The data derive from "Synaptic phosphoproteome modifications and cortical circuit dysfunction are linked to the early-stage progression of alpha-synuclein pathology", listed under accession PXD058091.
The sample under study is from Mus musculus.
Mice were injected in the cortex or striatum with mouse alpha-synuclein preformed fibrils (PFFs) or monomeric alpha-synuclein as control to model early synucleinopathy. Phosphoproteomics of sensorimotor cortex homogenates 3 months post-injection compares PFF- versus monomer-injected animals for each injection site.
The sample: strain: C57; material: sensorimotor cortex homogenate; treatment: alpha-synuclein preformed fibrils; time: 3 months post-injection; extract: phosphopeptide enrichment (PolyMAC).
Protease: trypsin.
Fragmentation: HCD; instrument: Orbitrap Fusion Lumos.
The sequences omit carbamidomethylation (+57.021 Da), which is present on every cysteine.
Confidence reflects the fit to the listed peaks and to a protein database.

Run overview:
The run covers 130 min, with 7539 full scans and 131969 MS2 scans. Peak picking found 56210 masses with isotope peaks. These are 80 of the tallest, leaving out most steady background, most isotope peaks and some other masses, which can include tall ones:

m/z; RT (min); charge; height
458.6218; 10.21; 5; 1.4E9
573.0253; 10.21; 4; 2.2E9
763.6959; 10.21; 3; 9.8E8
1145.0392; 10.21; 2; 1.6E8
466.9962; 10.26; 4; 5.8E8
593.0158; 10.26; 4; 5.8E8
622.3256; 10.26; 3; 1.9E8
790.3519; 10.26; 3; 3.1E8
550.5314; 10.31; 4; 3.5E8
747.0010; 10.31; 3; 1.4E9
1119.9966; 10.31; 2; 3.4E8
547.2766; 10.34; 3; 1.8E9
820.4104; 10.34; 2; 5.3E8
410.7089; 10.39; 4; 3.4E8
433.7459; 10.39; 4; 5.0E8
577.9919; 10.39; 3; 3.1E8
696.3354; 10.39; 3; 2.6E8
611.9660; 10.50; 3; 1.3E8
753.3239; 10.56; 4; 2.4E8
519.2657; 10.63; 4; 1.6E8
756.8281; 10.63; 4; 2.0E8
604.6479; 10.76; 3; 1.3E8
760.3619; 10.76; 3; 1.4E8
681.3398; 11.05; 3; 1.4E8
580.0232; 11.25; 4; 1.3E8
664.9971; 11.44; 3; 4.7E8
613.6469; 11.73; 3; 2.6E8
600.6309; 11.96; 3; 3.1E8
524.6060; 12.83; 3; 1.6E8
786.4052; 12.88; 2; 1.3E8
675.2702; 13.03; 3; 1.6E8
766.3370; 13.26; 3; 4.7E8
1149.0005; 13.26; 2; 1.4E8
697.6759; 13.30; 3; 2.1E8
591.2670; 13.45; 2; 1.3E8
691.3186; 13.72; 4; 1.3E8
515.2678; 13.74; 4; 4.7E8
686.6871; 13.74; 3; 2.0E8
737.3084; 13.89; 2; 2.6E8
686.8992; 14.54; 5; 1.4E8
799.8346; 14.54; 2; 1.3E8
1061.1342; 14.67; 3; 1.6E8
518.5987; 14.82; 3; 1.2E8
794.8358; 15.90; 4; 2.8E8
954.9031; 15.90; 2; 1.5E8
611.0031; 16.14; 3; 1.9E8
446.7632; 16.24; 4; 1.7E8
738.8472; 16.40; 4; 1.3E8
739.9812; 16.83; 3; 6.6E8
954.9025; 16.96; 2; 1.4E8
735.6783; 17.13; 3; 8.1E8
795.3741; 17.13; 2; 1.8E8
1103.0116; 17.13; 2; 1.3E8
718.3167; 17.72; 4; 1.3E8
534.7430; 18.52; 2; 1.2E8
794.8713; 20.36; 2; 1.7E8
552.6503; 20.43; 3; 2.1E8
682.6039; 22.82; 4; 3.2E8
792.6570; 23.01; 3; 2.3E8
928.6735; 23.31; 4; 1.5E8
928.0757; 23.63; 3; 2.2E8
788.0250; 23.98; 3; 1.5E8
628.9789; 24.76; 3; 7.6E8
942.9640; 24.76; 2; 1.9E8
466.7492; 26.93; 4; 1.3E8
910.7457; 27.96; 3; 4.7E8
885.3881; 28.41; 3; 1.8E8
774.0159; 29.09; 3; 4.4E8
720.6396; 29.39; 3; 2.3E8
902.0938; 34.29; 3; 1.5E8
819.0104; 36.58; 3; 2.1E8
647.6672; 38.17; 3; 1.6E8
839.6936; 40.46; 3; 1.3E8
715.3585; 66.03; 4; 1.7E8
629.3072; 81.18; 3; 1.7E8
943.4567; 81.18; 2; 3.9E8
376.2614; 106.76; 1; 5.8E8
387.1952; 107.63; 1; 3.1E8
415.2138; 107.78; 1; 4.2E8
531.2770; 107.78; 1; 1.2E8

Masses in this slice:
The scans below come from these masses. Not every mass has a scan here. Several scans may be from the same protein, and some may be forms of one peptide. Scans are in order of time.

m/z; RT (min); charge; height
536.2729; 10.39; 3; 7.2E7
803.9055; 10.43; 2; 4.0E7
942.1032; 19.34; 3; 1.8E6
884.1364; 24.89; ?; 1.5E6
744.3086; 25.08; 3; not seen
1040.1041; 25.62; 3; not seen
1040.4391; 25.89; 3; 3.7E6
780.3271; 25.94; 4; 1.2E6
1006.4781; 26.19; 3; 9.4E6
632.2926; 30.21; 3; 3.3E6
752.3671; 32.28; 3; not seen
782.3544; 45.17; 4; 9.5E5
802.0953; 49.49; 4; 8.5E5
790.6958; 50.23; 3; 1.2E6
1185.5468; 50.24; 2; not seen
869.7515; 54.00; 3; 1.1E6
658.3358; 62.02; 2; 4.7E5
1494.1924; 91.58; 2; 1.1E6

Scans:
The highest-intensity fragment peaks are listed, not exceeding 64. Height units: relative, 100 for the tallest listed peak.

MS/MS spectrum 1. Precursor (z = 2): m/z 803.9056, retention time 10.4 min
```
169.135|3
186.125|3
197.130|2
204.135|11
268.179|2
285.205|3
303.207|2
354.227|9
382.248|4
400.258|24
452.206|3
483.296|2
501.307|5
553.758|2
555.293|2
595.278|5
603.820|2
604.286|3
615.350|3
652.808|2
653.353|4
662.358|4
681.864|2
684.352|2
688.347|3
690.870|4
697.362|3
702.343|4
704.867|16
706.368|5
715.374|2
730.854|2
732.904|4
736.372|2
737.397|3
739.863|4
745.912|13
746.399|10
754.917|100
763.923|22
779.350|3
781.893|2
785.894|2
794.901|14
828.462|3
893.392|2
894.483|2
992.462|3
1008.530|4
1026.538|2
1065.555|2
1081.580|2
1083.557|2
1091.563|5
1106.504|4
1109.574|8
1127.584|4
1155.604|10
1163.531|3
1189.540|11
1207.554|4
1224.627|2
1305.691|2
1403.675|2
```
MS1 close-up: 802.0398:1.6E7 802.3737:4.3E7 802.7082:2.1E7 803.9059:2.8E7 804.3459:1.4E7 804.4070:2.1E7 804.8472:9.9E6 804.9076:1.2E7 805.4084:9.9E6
Ranking:
1. KRS[Phospho]PTENVNTPVGK | 0.99
Fragment matches:
169.135 → int(PV-CO)
186.125 → y2-H2O
197.130 → int(PV)
204.135 → y2
268.179 → b2-NH3
285.205 → b2
303.207 → y3
354.227 → b3-H3PO4
382.248 → y4-H2O
400.258 → y4
452.206 → b3
483.296 → y5-H2O
501.307 → y5
553.758 → b9(2+)
555.293 → b10-H3PO4(2+)
595.278 → b10-H2O(2+)
603.820 → b11-H3PO4(2+)
604.286 → b10(2+)
615.350 → y6
652.808 → b11(2+)
653.353 → b12-H3PO4(2+)
681.864 → b13-H3PO4(2+)
690.870 → y13-H3PO4(2+)
702.343 → b12(2+)
730.854 → b13(2+)
739.863 → y13(2+)
754.917 → prec-H3PO4(2+)
779.350 → b6
794.901 → prec-H2O(2+)
828.462 → y8
893.392 → b7
894.483 → b8-H3PO4
992.462 → b8
1008.530 → b9-H3PO4
1106.504 → b9
1109.574 → b10-H3PO4
1155.604 → y11
1189.540 → b10-H2O
1207.554 → b10
1224.627 → y12-H3PO4
1305.691 → b12-H3PO4
1403.675 → b12

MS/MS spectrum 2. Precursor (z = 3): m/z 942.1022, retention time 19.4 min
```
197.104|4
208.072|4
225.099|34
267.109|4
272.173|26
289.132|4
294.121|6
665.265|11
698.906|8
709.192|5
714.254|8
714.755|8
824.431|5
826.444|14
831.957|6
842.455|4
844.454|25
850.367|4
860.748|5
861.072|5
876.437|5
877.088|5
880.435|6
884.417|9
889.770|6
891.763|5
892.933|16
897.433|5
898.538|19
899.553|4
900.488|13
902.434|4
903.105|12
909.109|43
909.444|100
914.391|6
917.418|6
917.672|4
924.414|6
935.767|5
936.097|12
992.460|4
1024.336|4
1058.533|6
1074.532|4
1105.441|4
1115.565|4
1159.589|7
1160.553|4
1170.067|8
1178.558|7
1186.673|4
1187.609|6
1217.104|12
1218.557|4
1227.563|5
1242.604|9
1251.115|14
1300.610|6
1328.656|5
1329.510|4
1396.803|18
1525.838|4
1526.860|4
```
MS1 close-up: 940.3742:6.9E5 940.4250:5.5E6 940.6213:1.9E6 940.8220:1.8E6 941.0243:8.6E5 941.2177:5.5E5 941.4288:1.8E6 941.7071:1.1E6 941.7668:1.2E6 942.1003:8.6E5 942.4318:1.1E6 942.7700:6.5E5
Ranking:
1. SHS[Phospho]DSDLSDHHEPICKPGLELNKK at M+1 | 0.75
2. SHSDS[Phospho]DLSDHHEPICKPGLELNKK at M+1 | 0.15
The fragments leave the site open.
Fragment matches for the leading candidate:
197.104 → a2
225.099 → b2
294.121 → b3-H3PO4
665.265 → b12-H3PO4(2+)
698.906 → y12(2+)
709.192 → b6
714.254 → b12(2+)
714.755 → b12(2+) iso1
831.957 → y14(2+)
898.538 → y8
900.488 → y15(2+)
909.109 → prec-H3PO4(3+)
909.444 → prec-H3PO4(3+) iso1
914.391 → b16-H3PO4(2+)
935.767 → prec-H2O(3+)
936.097 → prec-NH3(3+)
1024.336 → b9
1115.565 → y19(2+)
1186.673 → y10
1251.115 → y22-H3PO4(2+)
1329.510 → b12-H3PO4
1396.803 → y12
1525.838 → y13

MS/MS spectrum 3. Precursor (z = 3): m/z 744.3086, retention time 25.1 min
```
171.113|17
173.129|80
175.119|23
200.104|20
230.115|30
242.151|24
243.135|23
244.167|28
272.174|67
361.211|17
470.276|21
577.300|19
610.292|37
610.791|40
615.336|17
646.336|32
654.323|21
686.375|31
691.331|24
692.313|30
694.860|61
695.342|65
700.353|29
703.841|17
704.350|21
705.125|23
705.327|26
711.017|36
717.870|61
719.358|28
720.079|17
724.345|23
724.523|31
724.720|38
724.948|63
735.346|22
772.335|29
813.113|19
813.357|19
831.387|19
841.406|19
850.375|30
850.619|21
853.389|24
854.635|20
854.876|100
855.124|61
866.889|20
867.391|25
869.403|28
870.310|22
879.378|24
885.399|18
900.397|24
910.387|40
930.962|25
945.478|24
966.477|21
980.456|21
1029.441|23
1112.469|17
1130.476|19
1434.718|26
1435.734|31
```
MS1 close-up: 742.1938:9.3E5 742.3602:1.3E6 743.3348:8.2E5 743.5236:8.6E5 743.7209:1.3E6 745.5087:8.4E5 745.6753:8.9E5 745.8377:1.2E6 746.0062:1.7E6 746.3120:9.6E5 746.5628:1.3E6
Ranking:
1. ELFT[Phospho]DCGPLESSSLCDYR at M+2 | 0.30
2. ELFTDCGPLES[Phospho]SSLCDYR at M+2 | 0.20
The fragments leave the site open.
Fragment matches for the leading candidate:
175.119 → y1
243.135 → b2
692.313 → y12(2+)
772.335 → y13(2+)
813.357 → y6
900.397 → y7

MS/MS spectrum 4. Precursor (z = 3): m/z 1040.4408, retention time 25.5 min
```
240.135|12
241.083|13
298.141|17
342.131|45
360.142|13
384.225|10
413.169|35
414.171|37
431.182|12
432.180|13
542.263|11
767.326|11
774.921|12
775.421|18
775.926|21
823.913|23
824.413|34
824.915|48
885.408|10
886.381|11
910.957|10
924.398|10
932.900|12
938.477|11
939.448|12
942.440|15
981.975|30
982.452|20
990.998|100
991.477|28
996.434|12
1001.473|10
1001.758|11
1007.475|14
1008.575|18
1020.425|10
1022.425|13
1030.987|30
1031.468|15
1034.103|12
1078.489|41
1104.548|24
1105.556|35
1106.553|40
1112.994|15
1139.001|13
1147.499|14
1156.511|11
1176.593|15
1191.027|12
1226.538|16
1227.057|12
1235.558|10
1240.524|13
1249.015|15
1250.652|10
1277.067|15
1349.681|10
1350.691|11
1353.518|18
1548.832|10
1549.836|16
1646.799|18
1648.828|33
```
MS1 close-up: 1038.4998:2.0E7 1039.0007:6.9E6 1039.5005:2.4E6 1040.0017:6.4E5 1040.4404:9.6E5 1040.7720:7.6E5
Ranking:
1. SSSSTTASSS[Phospho]PSTVVHSAHSEAADSTEMGDK at M+1 | 0.65
Fragment matches:
432.180 → b5-H2O
767.326 → y7
886.381 → y17(2+)
1034.103 → prec-H2O(3+)
1078.489 → y21(2+)
1112.994 → y22-H3PO4(2+)
1156.511 → y23-H3PO4(2+)
1235.558 → y25-H3PO4(2+)
1240.524 → y12
1249.015 → y24(2+)

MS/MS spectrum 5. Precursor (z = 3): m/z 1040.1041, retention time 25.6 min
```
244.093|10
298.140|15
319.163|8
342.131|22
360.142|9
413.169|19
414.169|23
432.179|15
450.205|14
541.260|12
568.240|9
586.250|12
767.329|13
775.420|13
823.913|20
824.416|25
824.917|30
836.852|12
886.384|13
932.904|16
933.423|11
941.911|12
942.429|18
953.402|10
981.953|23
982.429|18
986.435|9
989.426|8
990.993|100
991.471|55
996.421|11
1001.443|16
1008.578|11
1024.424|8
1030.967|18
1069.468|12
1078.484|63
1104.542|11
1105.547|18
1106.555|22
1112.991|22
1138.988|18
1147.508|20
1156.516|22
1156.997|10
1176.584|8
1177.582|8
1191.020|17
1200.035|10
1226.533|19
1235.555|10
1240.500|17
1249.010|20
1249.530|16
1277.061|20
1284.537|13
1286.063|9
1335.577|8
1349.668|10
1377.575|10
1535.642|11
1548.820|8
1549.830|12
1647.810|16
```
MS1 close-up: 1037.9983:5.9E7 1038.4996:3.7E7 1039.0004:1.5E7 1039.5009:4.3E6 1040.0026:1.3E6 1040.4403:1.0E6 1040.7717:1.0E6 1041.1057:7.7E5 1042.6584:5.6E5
Ranking:
1. SSSSTTASSS[Phospho]PSTVVHSAHSEAADSTEMGDK | 0.90
Fragment matches:
244.093 → b3-H2O
319.163 → y3
432.179 → b5-H2O
450.205 → y4
568.240 → y11-H2O(2+)
767.329 → y7
836.852 → y16(2+)
886.384 → y17(2+)
953.402 → y9
986.435 → y19(2+)
1024.424 → y10
1069.468 → y21-H2O(2+)
1078.484 → y21(2+)
1112.991 → y22-H3PO4(2+)
1156.516 → y23-H3PO4(2+)
1200.035 → y24-H3PO4(2+)
1235.555 → y25-H3PO4(2+)
1240.500 → y12
1249.010 → y24(2+)
1284.537 → y25(2+)
1286.063 → b27-H3PO4(2+)
1377.575 → y13
1535.642 → y15

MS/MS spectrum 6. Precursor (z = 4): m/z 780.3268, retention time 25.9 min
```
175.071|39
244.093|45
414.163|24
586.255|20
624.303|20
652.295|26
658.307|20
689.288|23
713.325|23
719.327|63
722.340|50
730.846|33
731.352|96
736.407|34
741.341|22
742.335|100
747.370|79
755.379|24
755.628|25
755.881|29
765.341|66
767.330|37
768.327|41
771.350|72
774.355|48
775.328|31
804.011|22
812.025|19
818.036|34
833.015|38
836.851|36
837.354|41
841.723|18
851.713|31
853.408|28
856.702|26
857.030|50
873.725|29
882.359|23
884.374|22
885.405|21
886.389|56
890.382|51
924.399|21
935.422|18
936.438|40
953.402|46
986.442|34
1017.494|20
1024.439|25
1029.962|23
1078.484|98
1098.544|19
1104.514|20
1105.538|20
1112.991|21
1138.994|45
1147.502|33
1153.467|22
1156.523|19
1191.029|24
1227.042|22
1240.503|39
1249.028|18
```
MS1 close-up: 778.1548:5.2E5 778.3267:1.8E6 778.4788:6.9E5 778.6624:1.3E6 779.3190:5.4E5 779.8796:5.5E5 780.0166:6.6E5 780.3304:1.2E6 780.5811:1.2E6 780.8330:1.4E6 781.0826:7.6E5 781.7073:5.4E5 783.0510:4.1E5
Same neutral mass as scan 5, at another charge and at about the same time. Recurring here: that scan's y9, y10, y12, y16(2+), y17(2+), y19(2+), y21(2+) and y24(2+).
Ranking:
1. SSSSTTASSS[Phospho]PSTVVHSAHSEAADSTEMGDK | 0.70
2. SSSSTTASS[Phospho]SPSTVVHSAHSEAADSTEMGDK | 0.05
3. SSSSTTAS[Phospho]SSPSTVVHSAHSEAADSTEMGDK | 0.05
The fragments leave the site open.
Fragment matches for the leading candidate:
175.071 → b2
244.093 → b3-H2O
689.288 → y13(2+)
719.327 → y21(3+)
767.330 → y7
768.327 → y15(2+)
804.011 → y23(3+)
833.015 → y24(3+)
836.851 → y16(2+)
837.354 → y16(2+) iso1
856.702 → y25(3+)
857.030 → y25(3+) iso1
882.359 → y8
886.389 → y17(2+)
890.382 → b27(3+)
953.402 → y9
986.442 → y19(2+)
1024.439 → y10
1029.962 → y20(2+)
1078.484 → y21(2+)
1112.991 → y22-H3PO4(2+)
1153.467 → y11
1156.523 → y23-H3PO4(2+)
1240.503 → y12
1249.028 → y24(2+)

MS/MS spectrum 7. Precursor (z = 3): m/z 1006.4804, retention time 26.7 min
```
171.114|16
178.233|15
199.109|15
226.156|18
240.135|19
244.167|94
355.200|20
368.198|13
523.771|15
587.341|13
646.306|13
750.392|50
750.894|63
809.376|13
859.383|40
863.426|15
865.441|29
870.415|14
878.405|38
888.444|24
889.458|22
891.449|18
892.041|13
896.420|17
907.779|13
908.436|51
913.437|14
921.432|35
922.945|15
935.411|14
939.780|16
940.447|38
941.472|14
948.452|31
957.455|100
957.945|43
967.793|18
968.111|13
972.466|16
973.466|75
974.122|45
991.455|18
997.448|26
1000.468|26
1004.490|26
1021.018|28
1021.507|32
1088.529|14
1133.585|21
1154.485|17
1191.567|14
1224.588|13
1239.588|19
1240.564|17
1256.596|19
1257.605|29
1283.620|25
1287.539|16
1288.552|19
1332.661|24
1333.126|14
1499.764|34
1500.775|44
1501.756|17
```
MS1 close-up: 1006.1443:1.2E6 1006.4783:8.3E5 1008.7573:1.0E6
Ranking:
1. TPGPPSSQGS[Phospho]PVDTQPAAQKDSSQTLEPK at M+2 | 0.25
2. TPGPPSSQGSPVDT[Phospho]QPAAQ[Deamidated]KDSSQTLEPK at M+1 | 0.25
3. TPGPPSSQGSPVDT[Phospho]QPAAQKDSSQTLEPK at M+2 | 0.20
4. TPGPPSSQGSPVDT[Phospho]Q[Deamidated]PAAQKDSSQTLEPK at M+1 | 0.05
Fragment matches for the leading candidate:
171.114 → a2
199.109 → b2
226.156 → y2-H2O
240.135 → int(PAA)
244.167 → y2
355.200 → y3-H2O
587.341 → y5
750.392 → y14(2+)
750.894 → y14(2+) iso1
809.376 → b9
878.405 → b10-H3PO4
889.458 → y8
913.437 → y17-H2O(2+)
997.448 → b20-H2O(2+)
1004.490 → y9
1154.485 → b12-H2O
1287.539 → b13
1288.552 → b13 iso1
1499.764 → y14
1500.775 → y14 iso1

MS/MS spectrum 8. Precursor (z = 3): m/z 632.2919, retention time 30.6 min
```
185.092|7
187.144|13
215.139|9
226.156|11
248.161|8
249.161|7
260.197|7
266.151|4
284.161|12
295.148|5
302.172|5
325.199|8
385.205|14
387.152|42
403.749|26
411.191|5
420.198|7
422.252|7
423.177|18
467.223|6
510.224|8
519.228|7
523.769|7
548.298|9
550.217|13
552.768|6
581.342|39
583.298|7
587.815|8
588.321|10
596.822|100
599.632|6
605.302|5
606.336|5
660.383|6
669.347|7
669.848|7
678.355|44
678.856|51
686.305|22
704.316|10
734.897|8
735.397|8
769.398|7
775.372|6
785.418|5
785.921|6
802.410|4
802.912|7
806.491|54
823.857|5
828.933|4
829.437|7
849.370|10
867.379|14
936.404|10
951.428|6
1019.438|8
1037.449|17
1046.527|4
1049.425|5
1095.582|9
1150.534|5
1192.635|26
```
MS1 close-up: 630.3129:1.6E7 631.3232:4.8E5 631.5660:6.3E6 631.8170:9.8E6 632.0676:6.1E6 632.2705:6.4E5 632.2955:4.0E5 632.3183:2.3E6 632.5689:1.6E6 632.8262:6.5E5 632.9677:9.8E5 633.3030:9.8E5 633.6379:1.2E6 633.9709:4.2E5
Ranking:
1. EAPATAVAGDGDNGS[Phospho]GLRR at M+1 | 0.50
2. SNGLSHSWS[Phospho]ERIPDTK at M+1 | 0.05
3. EAPAT[Phospho]AVAGDGDNGSGLRR at M+1 | 0.05
Fragment matches for the leading candidate:
411.191 → y7-H2O(2+)
420.198 → y7(2+)
704.316 → y14-NH3(2+)
936.404 → y8-H2O
1037.449 → b12-H2O

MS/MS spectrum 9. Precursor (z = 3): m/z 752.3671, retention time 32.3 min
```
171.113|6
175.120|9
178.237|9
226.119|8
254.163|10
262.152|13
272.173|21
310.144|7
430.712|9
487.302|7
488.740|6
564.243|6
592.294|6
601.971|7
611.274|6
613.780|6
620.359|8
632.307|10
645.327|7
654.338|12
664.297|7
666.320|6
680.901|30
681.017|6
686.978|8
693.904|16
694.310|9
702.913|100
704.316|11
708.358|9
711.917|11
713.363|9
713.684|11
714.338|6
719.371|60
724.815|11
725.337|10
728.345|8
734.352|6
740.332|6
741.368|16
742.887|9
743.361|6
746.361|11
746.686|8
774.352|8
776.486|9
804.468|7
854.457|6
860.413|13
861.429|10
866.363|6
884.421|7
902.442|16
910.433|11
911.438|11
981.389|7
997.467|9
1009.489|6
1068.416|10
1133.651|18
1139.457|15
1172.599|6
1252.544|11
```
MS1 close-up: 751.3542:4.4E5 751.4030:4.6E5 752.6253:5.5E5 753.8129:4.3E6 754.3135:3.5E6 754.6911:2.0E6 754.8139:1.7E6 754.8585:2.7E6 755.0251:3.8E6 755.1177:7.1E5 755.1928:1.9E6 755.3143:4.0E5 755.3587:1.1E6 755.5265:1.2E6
Ranking:
1. LLRPNS[Phospho]LKLASDSDAESDSR at M+1 | 0.90
Fragment matches:
175.120 → y1
262.152 → y2
664.297 → y6
714.338 → y19(3+)
719.371 → prec-H3PO4(3+)
743.361 → b6-H2O
746.361 → prec-NH3(3+)
776.486 → b7-H3PO4
866.363 → y8
981.389 → y9
1068.416 → y10
1139.457 → y11
1252.544 → y12

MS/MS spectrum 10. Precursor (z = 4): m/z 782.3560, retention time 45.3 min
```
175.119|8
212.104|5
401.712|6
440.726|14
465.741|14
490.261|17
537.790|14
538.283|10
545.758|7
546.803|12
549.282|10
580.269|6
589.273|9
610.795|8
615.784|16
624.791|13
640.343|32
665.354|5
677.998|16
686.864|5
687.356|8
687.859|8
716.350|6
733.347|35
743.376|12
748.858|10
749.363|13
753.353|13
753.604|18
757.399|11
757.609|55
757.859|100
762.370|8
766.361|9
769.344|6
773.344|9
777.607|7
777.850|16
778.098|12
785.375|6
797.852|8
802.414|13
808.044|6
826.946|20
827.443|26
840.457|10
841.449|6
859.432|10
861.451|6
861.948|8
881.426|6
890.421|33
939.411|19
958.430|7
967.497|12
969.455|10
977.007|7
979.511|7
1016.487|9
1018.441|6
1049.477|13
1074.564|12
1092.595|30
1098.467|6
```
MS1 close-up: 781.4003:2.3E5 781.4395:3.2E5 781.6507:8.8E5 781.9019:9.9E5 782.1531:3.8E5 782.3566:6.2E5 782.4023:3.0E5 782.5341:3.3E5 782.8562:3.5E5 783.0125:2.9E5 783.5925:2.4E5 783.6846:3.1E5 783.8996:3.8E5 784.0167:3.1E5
Ranking:
1. RPWPQHQCSAPADLGYEGRVDS[Phospho]FTDR at M+1 | 0.65
2. RPWPQHQCSAPADLGYEGRVDSFT[Phospho]DR at M+1 | 0.25
The fragments leave the site open.
Fragment matches for the leading candidate:
175.119 → y1
401.712 → b6(2+)
465.741 → b7(2+)
545.758 → b8(2+)
580.269 → b9-H2O(2+)
589.273 → b9(2+)
615.784 → b10-H2O(2+)
624.791 → b10(2+)
665.354 → b5
748.858 → y13-H3PO4(2+)
749.363 → y13-H3PO4(2+) iso1
757.609 → prec-H3PO4(4+)
757.859 → prec-H3PO4(4+) iso1
777.850 → prec-NH3(4+)
778.098 → prec-NH3(4+) iso1
797.852 → y13(2+)
802.414 → b6
890.421 → y16-H3PO4(2+)
939.411 → y16(2+)
969.455 → y18-H3PO4(2+)
1018.441 → y18(2+)
1049.477 → y19-H3PO4(2+)
1098.467 → y19(2+)

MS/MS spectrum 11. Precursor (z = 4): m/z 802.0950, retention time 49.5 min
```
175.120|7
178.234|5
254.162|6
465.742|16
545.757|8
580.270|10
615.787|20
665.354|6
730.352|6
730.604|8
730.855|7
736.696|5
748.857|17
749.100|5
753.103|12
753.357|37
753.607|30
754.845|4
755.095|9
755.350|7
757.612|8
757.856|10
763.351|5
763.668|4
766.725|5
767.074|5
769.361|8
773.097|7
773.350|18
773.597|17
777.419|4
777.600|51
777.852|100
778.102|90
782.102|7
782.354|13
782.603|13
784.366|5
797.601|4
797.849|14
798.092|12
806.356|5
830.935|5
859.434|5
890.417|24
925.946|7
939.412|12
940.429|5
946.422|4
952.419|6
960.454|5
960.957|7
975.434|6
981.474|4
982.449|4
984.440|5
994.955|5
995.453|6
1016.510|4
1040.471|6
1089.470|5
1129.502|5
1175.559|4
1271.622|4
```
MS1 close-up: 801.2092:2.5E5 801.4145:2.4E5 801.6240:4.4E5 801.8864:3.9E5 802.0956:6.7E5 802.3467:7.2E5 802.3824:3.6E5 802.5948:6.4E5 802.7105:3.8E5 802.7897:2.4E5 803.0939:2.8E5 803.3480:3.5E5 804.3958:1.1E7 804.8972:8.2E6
Ranking:
1. RPWPQHQCS[Phospho]APADLGYEGRVDS[Phospho]FTDR | 0.60
2. RPWPQHQCS[Phospho]APADLGYEGRVDSFT[Phospho]DR | 0.30
The fragments leave the site open.
Fragment matches for the leading candidate:
175.120 → y1
254.162 → b2
465.742 → b7(2+)
545.757 → b8(2+)
580.270 → b9-H3PO4(2+)
615.787 → b10-H3PO4(2+)
665.354 → b5
748.857 → y13-H3PO4(2+)
777.600 → prec-H3PO4(4+)
777.852 → prec-H3PO4(4+) iso1
778.102 → prec-H3PO4(4+) iso2
797.849 → y13(2+)
890.417 → y16-H3PO4(2+)
925.946 → y17-H3PO4(2+)
939.412 → y16(2+)

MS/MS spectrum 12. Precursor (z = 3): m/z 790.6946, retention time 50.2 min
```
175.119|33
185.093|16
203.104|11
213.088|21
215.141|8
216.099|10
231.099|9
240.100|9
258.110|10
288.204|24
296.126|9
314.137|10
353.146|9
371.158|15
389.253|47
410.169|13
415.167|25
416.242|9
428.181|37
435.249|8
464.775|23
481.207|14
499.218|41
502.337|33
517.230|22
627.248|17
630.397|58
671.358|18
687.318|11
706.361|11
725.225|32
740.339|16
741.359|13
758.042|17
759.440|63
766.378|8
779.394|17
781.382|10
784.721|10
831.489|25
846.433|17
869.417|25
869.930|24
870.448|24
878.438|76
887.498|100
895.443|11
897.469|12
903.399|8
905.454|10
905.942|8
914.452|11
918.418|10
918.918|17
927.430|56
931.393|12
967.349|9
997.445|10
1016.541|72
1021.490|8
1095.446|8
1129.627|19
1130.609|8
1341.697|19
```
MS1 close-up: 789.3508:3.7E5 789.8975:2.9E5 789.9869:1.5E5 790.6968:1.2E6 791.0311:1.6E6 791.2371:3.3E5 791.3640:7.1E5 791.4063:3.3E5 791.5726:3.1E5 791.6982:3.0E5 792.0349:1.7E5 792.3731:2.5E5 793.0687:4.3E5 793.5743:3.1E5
Ranking:
1. ETTGGAPTM[Oxidation]S[Phospho]PDLEQEQLTIR | 0.95
Fragment matches:
175.119 → y1
203.104 → a2
213.088 → b2-H2O
215.141 → int(LT)
216.099 → int(TGG)
231.099 → b2
240.100 → int(EQ-H2O)
258.110 → int(EQ)
288.204 → y2
314.137 → b3-H2O
371.158 → b4-H2O
389.253 → y3
428.181 → b5-H2O
435.249 → y7-H2O(2+)
499.218 → b6-H2O
502.337 → y4
517.230 → b6
630.397 → y5
671.358 → y11(2+)
725.225 → int(PTM[Oxidation]S[Phospho]PD)
759.440 → y6
779.394 → y13-H3PO4(2+)
878.438 → y15-H3PO4(2+)
887.498 → y7
918.418 → y15-H2O(2+)
918.918 → y15-NH3(2+)
927.430 → y15(2+)
931.393 → b10-H3PO4
1016.541 → y8
1129.627 → y9
1341.697 → y11

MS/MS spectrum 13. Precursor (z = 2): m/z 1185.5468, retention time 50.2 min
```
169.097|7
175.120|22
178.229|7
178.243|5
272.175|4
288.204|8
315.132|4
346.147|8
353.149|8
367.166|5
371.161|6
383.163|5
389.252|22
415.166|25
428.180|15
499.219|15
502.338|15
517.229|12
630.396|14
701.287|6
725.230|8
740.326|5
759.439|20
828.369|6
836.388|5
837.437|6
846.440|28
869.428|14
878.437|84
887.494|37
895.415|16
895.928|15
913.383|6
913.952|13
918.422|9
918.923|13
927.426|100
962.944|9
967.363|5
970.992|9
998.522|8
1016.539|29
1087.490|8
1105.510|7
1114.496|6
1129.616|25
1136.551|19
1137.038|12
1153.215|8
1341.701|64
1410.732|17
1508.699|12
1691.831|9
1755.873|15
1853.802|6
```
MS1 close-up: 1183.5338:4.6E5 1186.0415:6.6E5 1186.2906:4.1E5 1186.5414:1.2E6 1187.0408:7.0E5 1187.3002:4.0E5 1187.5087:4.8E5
Same neutral mass as scan 12, in a different charge state and at about the same time. Shared peaks include that scan's y4, y5, y6, y7, y8, y9, y11 and y15(2+).
Ranking:
1. ETTGGAPTM[Oxidation]S[Phospho]PDLEQEQLTIR | 0.90
Fragment matches:
169.097 → int(AP)
175.120 → y1
288.204 → y2
346.147 → int(PTM[Oxidation])
371.161 → b4-H2O
389.252 → y3
428.180 → b5-H2O
499.219 → b6-H2O
502.338 → y4
517.229 → b6
630.396 → y5
759.439 → y6
828.369 → y13(2+)
878.437 → y15-H3PO4(2+)
887.494 → y7
913.952 → y16-H3PO4(2+)
918.422 → y15-H2O(2+)
918.923 → y15-NH3(2+)
927.426 → y15(2+)
962.944 → y16(2+)
998.522 → y8-H2O
1016.539 → y8
1129.616 → y9
1136.551 → prec-H3PO4(2+)
1341.701 → y11
1410.732 → y12-H3PO4
1508.699 → y12
1755.873 → y15-H3PO4

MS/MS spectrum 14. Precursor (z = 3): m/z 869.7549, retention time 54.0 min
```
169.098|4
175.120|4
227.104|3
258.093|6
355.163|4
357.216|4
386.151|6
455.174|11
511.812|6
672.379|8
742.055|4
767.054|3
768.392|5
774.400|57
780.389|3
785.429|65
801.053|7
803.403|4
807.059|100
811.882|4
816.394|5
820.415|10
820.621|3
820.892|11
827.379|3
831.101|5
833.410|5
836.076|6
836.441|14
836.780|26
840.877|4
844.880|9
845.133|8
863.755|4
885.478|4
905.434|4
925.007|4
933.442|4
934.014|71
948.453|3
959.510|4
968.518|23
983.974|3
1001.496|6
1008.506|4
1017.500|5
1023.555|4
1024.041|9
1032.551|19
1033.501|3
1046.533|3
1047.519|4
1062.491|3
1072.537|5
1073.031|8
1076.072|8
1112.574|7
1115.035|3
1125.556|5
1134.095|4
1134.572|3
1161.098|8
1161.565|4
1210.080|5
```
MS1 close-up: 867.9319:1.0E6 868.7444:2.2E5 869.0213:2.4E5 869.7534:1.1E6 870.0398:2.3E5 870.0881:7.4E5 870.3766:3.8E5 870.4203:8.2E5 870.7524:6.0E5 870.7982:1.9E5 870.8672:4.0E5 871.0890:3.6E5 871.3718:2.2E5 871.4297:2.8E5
Ranking:
1. TSPCQS[Phospho]PTVPEYSAPSLPIRPSR | 0.90
Fragment matches:
175.120 → y1
386.151 → int(PCQ)
511.812 → y9(2+)
672.379 → y12(2+)
785.429 → y14(2+)
807.059 → y21(3+)
863.755 → prec-H2O(3+)
885.478 → y16(2+)
925.007 → y17-H2O(2+)
934.014 → y17(2+)
968.518 → y18-H3PO4(2+)
1008.506 → y18-H2O(2+)
1017.500 → y18(2+)
1032.551 → y19-H3PO4(2+)
1072.537 → y19-H2O(2+)
1073.031 → y19-NH3(2+)
1112.574 → y20-H3PO4(2+)
1161.098 → y21-H3PO4(2+)
1161.565 → y20(2+)
1210.080 → y21(2+)

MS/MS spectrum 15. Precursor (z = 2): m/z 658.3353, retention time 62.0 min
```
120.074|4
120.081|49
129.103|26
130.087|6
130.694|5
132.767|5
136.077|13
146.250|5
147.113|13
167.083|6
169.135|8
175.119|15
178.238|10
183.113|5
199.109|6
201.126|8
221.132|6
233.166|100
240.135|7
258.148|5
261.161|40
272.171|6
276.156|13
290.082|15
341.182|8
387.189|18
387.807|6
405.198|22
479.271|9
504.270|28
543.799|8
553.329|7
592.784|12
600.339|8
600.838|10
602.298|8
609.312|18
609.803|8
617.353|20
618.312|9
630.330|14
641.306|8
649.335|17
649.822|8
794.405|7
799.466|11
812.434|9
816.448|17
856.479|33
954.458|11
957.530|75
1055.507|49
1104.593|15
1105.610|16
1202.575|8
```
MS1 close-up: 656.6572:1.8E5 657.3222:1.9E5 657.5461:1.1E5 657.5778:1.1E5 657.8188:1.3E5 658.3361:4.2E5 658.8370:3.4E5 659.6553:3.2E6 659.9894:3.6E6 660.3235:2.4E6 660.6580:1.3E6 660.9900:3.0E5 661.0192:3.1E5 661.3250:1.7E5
Ranking:
1. IFTGS[Phospho]LLVEEK | 0.99
Fragment matches:
120.081 → Imm-F
129.103 → y1-H2O
130.087 → y1-NH3
147.113 → y1
233.166 → a2
258.148 → y2-H2O
261.161 → b2
276.156 → y2
387.189 → y3-H2O
405.198 → y3
479.271 → y9-H3PO4(2+)
504.270 → y4
592.784 → y10-H2O(2+)
617.353 → y5
649.822 → prec-NH3(2+)
799.466 → y7-H3PO4
856.479 → y8-H3PO4
954.458 → y8
957.530 → y9-H3PO4
1055.507 → y9
1104.593 → y10-H3PO4
1202.575 → y10

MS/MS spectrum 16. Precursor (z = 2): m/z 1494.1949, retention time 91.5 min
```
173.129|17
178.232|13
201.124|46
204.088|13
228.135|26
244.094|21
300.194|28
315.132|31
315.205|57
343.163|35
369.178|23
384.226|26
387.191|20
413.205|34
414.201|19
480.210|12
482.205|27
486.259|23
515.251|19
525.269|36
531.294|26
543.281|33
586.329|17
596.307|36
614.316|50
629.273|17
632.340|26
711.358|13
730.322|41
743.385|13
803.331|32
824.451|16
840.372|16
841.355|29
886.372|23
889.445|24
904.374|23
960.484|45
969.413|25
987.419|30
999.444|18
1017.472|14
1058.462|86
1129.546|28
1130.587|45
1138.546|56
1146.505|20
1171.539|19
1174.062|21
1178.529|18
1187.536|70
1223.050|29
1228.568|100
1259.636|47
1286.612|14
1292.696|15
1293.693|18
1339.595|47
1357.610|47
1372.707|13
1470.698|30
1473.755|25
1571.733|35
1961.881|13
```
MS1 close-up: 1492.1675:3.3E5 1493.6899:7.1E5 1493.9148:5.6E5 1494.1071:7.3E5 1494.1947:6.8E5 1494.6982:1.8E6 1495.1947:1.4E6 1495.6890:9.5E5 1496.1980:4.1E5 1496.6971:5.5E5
Ranking:
1. SLVQDAPLSDCTETIEGLAEQTFS[Phospho]PAK | 0.99
Fragment matches:
173.129 → a2
201.124 → b2
228.135 → int(VQ)
244.094 → int(QD)
300.194 → b3
315.132 → int(QDA)
315.205 → y3
343.163 → int(VQD)
384.226 → y4-H3PO4
413.205 → int(PLSD)
414.201 → int(VQDA)
482.205 → y4
525.269 → b5-H2O
531.294 → y5-H3PO4
543.281 → b5
596.307 → b6-H2O
614.316 → b6
629.273 → y5
632.340 → y6-H3PO4
730.322 → y6
824.451 → b8
840.372 → y7-H2O
841.355 → y7-NH3
889.445 → y8-H3PO4
960.484 → y9-H3PO4
969.413 → y8-H2O
987.419 → y8
1058.462 → y9
1130.587 → y11-H3PO4
1138.546 → y21-H3PO4(2+)
1171.539 → y10
1174.062 → y22-H3PO4(2+)
1178.529 → y21-H2O(2+)
1187.536 → y21(2+)
1223.050 → y22(2+)
1228.568 → y11
1259.636 → y12-H3PO4
1339.595 → y12-H2O
1357.610 → y12
1372.707 → y13-H3PO4
1470.698 → y13
1473.755 → y14-H3PO4
1571.733 → y14
1961.881 → y17

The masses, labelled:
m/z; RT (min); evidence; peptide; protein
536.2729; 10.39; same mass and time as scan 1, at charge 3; KRS[Phospho]PTENVNTPVGK; Madd
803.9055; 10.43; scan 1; KRS[Phospho]PTENVNTPVGK; Madd
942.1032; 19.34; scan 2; SHS[Phospho]DSDLSDHHEPICKPGLELNKK at M+1 (site uncertain); Ssh2
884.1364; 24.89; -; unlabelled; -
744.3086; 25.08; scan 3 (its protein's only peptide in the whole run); ELFT[Phospho]DCGPLESSSLCDYR at M+2 (only a guess); Clcn3, if the peptide is right (rests on one peptide)
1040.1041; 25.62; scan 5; SSSSTTASSS[Phospho]PSTVVHSAHSEAADSTEMGDK; Madd
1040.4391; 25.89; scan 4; SSSSTTASSS[Phospho]PSTVVHSAHSEAADSTEMGDK at M+1 (uncertain); Madd, if the peptide is right
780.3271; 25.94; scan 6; SSSSTTASSS[Phospho]PSTVVHSAHSEAADSTEMGDK (site uncertain); Madd
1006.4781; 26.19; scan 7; TPGPPSSQGS[Phospho]PVDTQPAAQKDSSQTLEPK at M+2 (only a guess); Synj1, if the peptide is right
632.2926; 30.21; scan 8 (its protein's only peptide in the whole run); EAPATAVAGDGDNGS[Phospho]GLRR at M+1 (uncertain); Sirt1, if the peptide is right (rests on one peptide)
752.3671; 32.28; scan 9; LLRPNS[Phospho]LKLASDSDAESDSR at M+1; Madd
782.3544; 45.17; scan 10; RPWPQHQCSAPADLGYEGRVDS[Phospho]FTDR at M+1 (site uncertain); Ppm1e
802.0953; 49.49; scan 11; RPWPQHQCS[Phospho]APADLGYEGRVDS[Phospho]FTDR (site uncertain); Ppm1e
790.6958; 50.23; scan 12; ETTGGAPTM[Oxidation]S[Phospho]PDLEQEQLTIR; Rtn3
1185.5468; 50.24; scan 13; ETTGGAPTM[Oxidation]S[Phospho]PDLEQEQLTIR; Rtn3
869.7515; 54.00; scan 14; TSPCQS[Phospho]PTVPEYSAPSLPIRPSR; Synj1
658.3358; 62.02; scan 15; IFTGS[Phospho]LLVEEK; Madd
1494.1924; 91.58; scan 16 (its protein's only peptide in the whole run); SLVQDAPLSDCTETIEGLAEQTFS[Phospho]PAK; Add1 (rests on one peptide)

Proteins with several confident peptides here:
- Scans 1, 5, 6, 9 and 15: 4 peptides of MAP kinase-activating death domain protein (Madd, Q80U28). These scans cover residues 225-235, 699-729, 807-826 and 1056-1069 of its 1577 residues. Scan 4 may belong here too.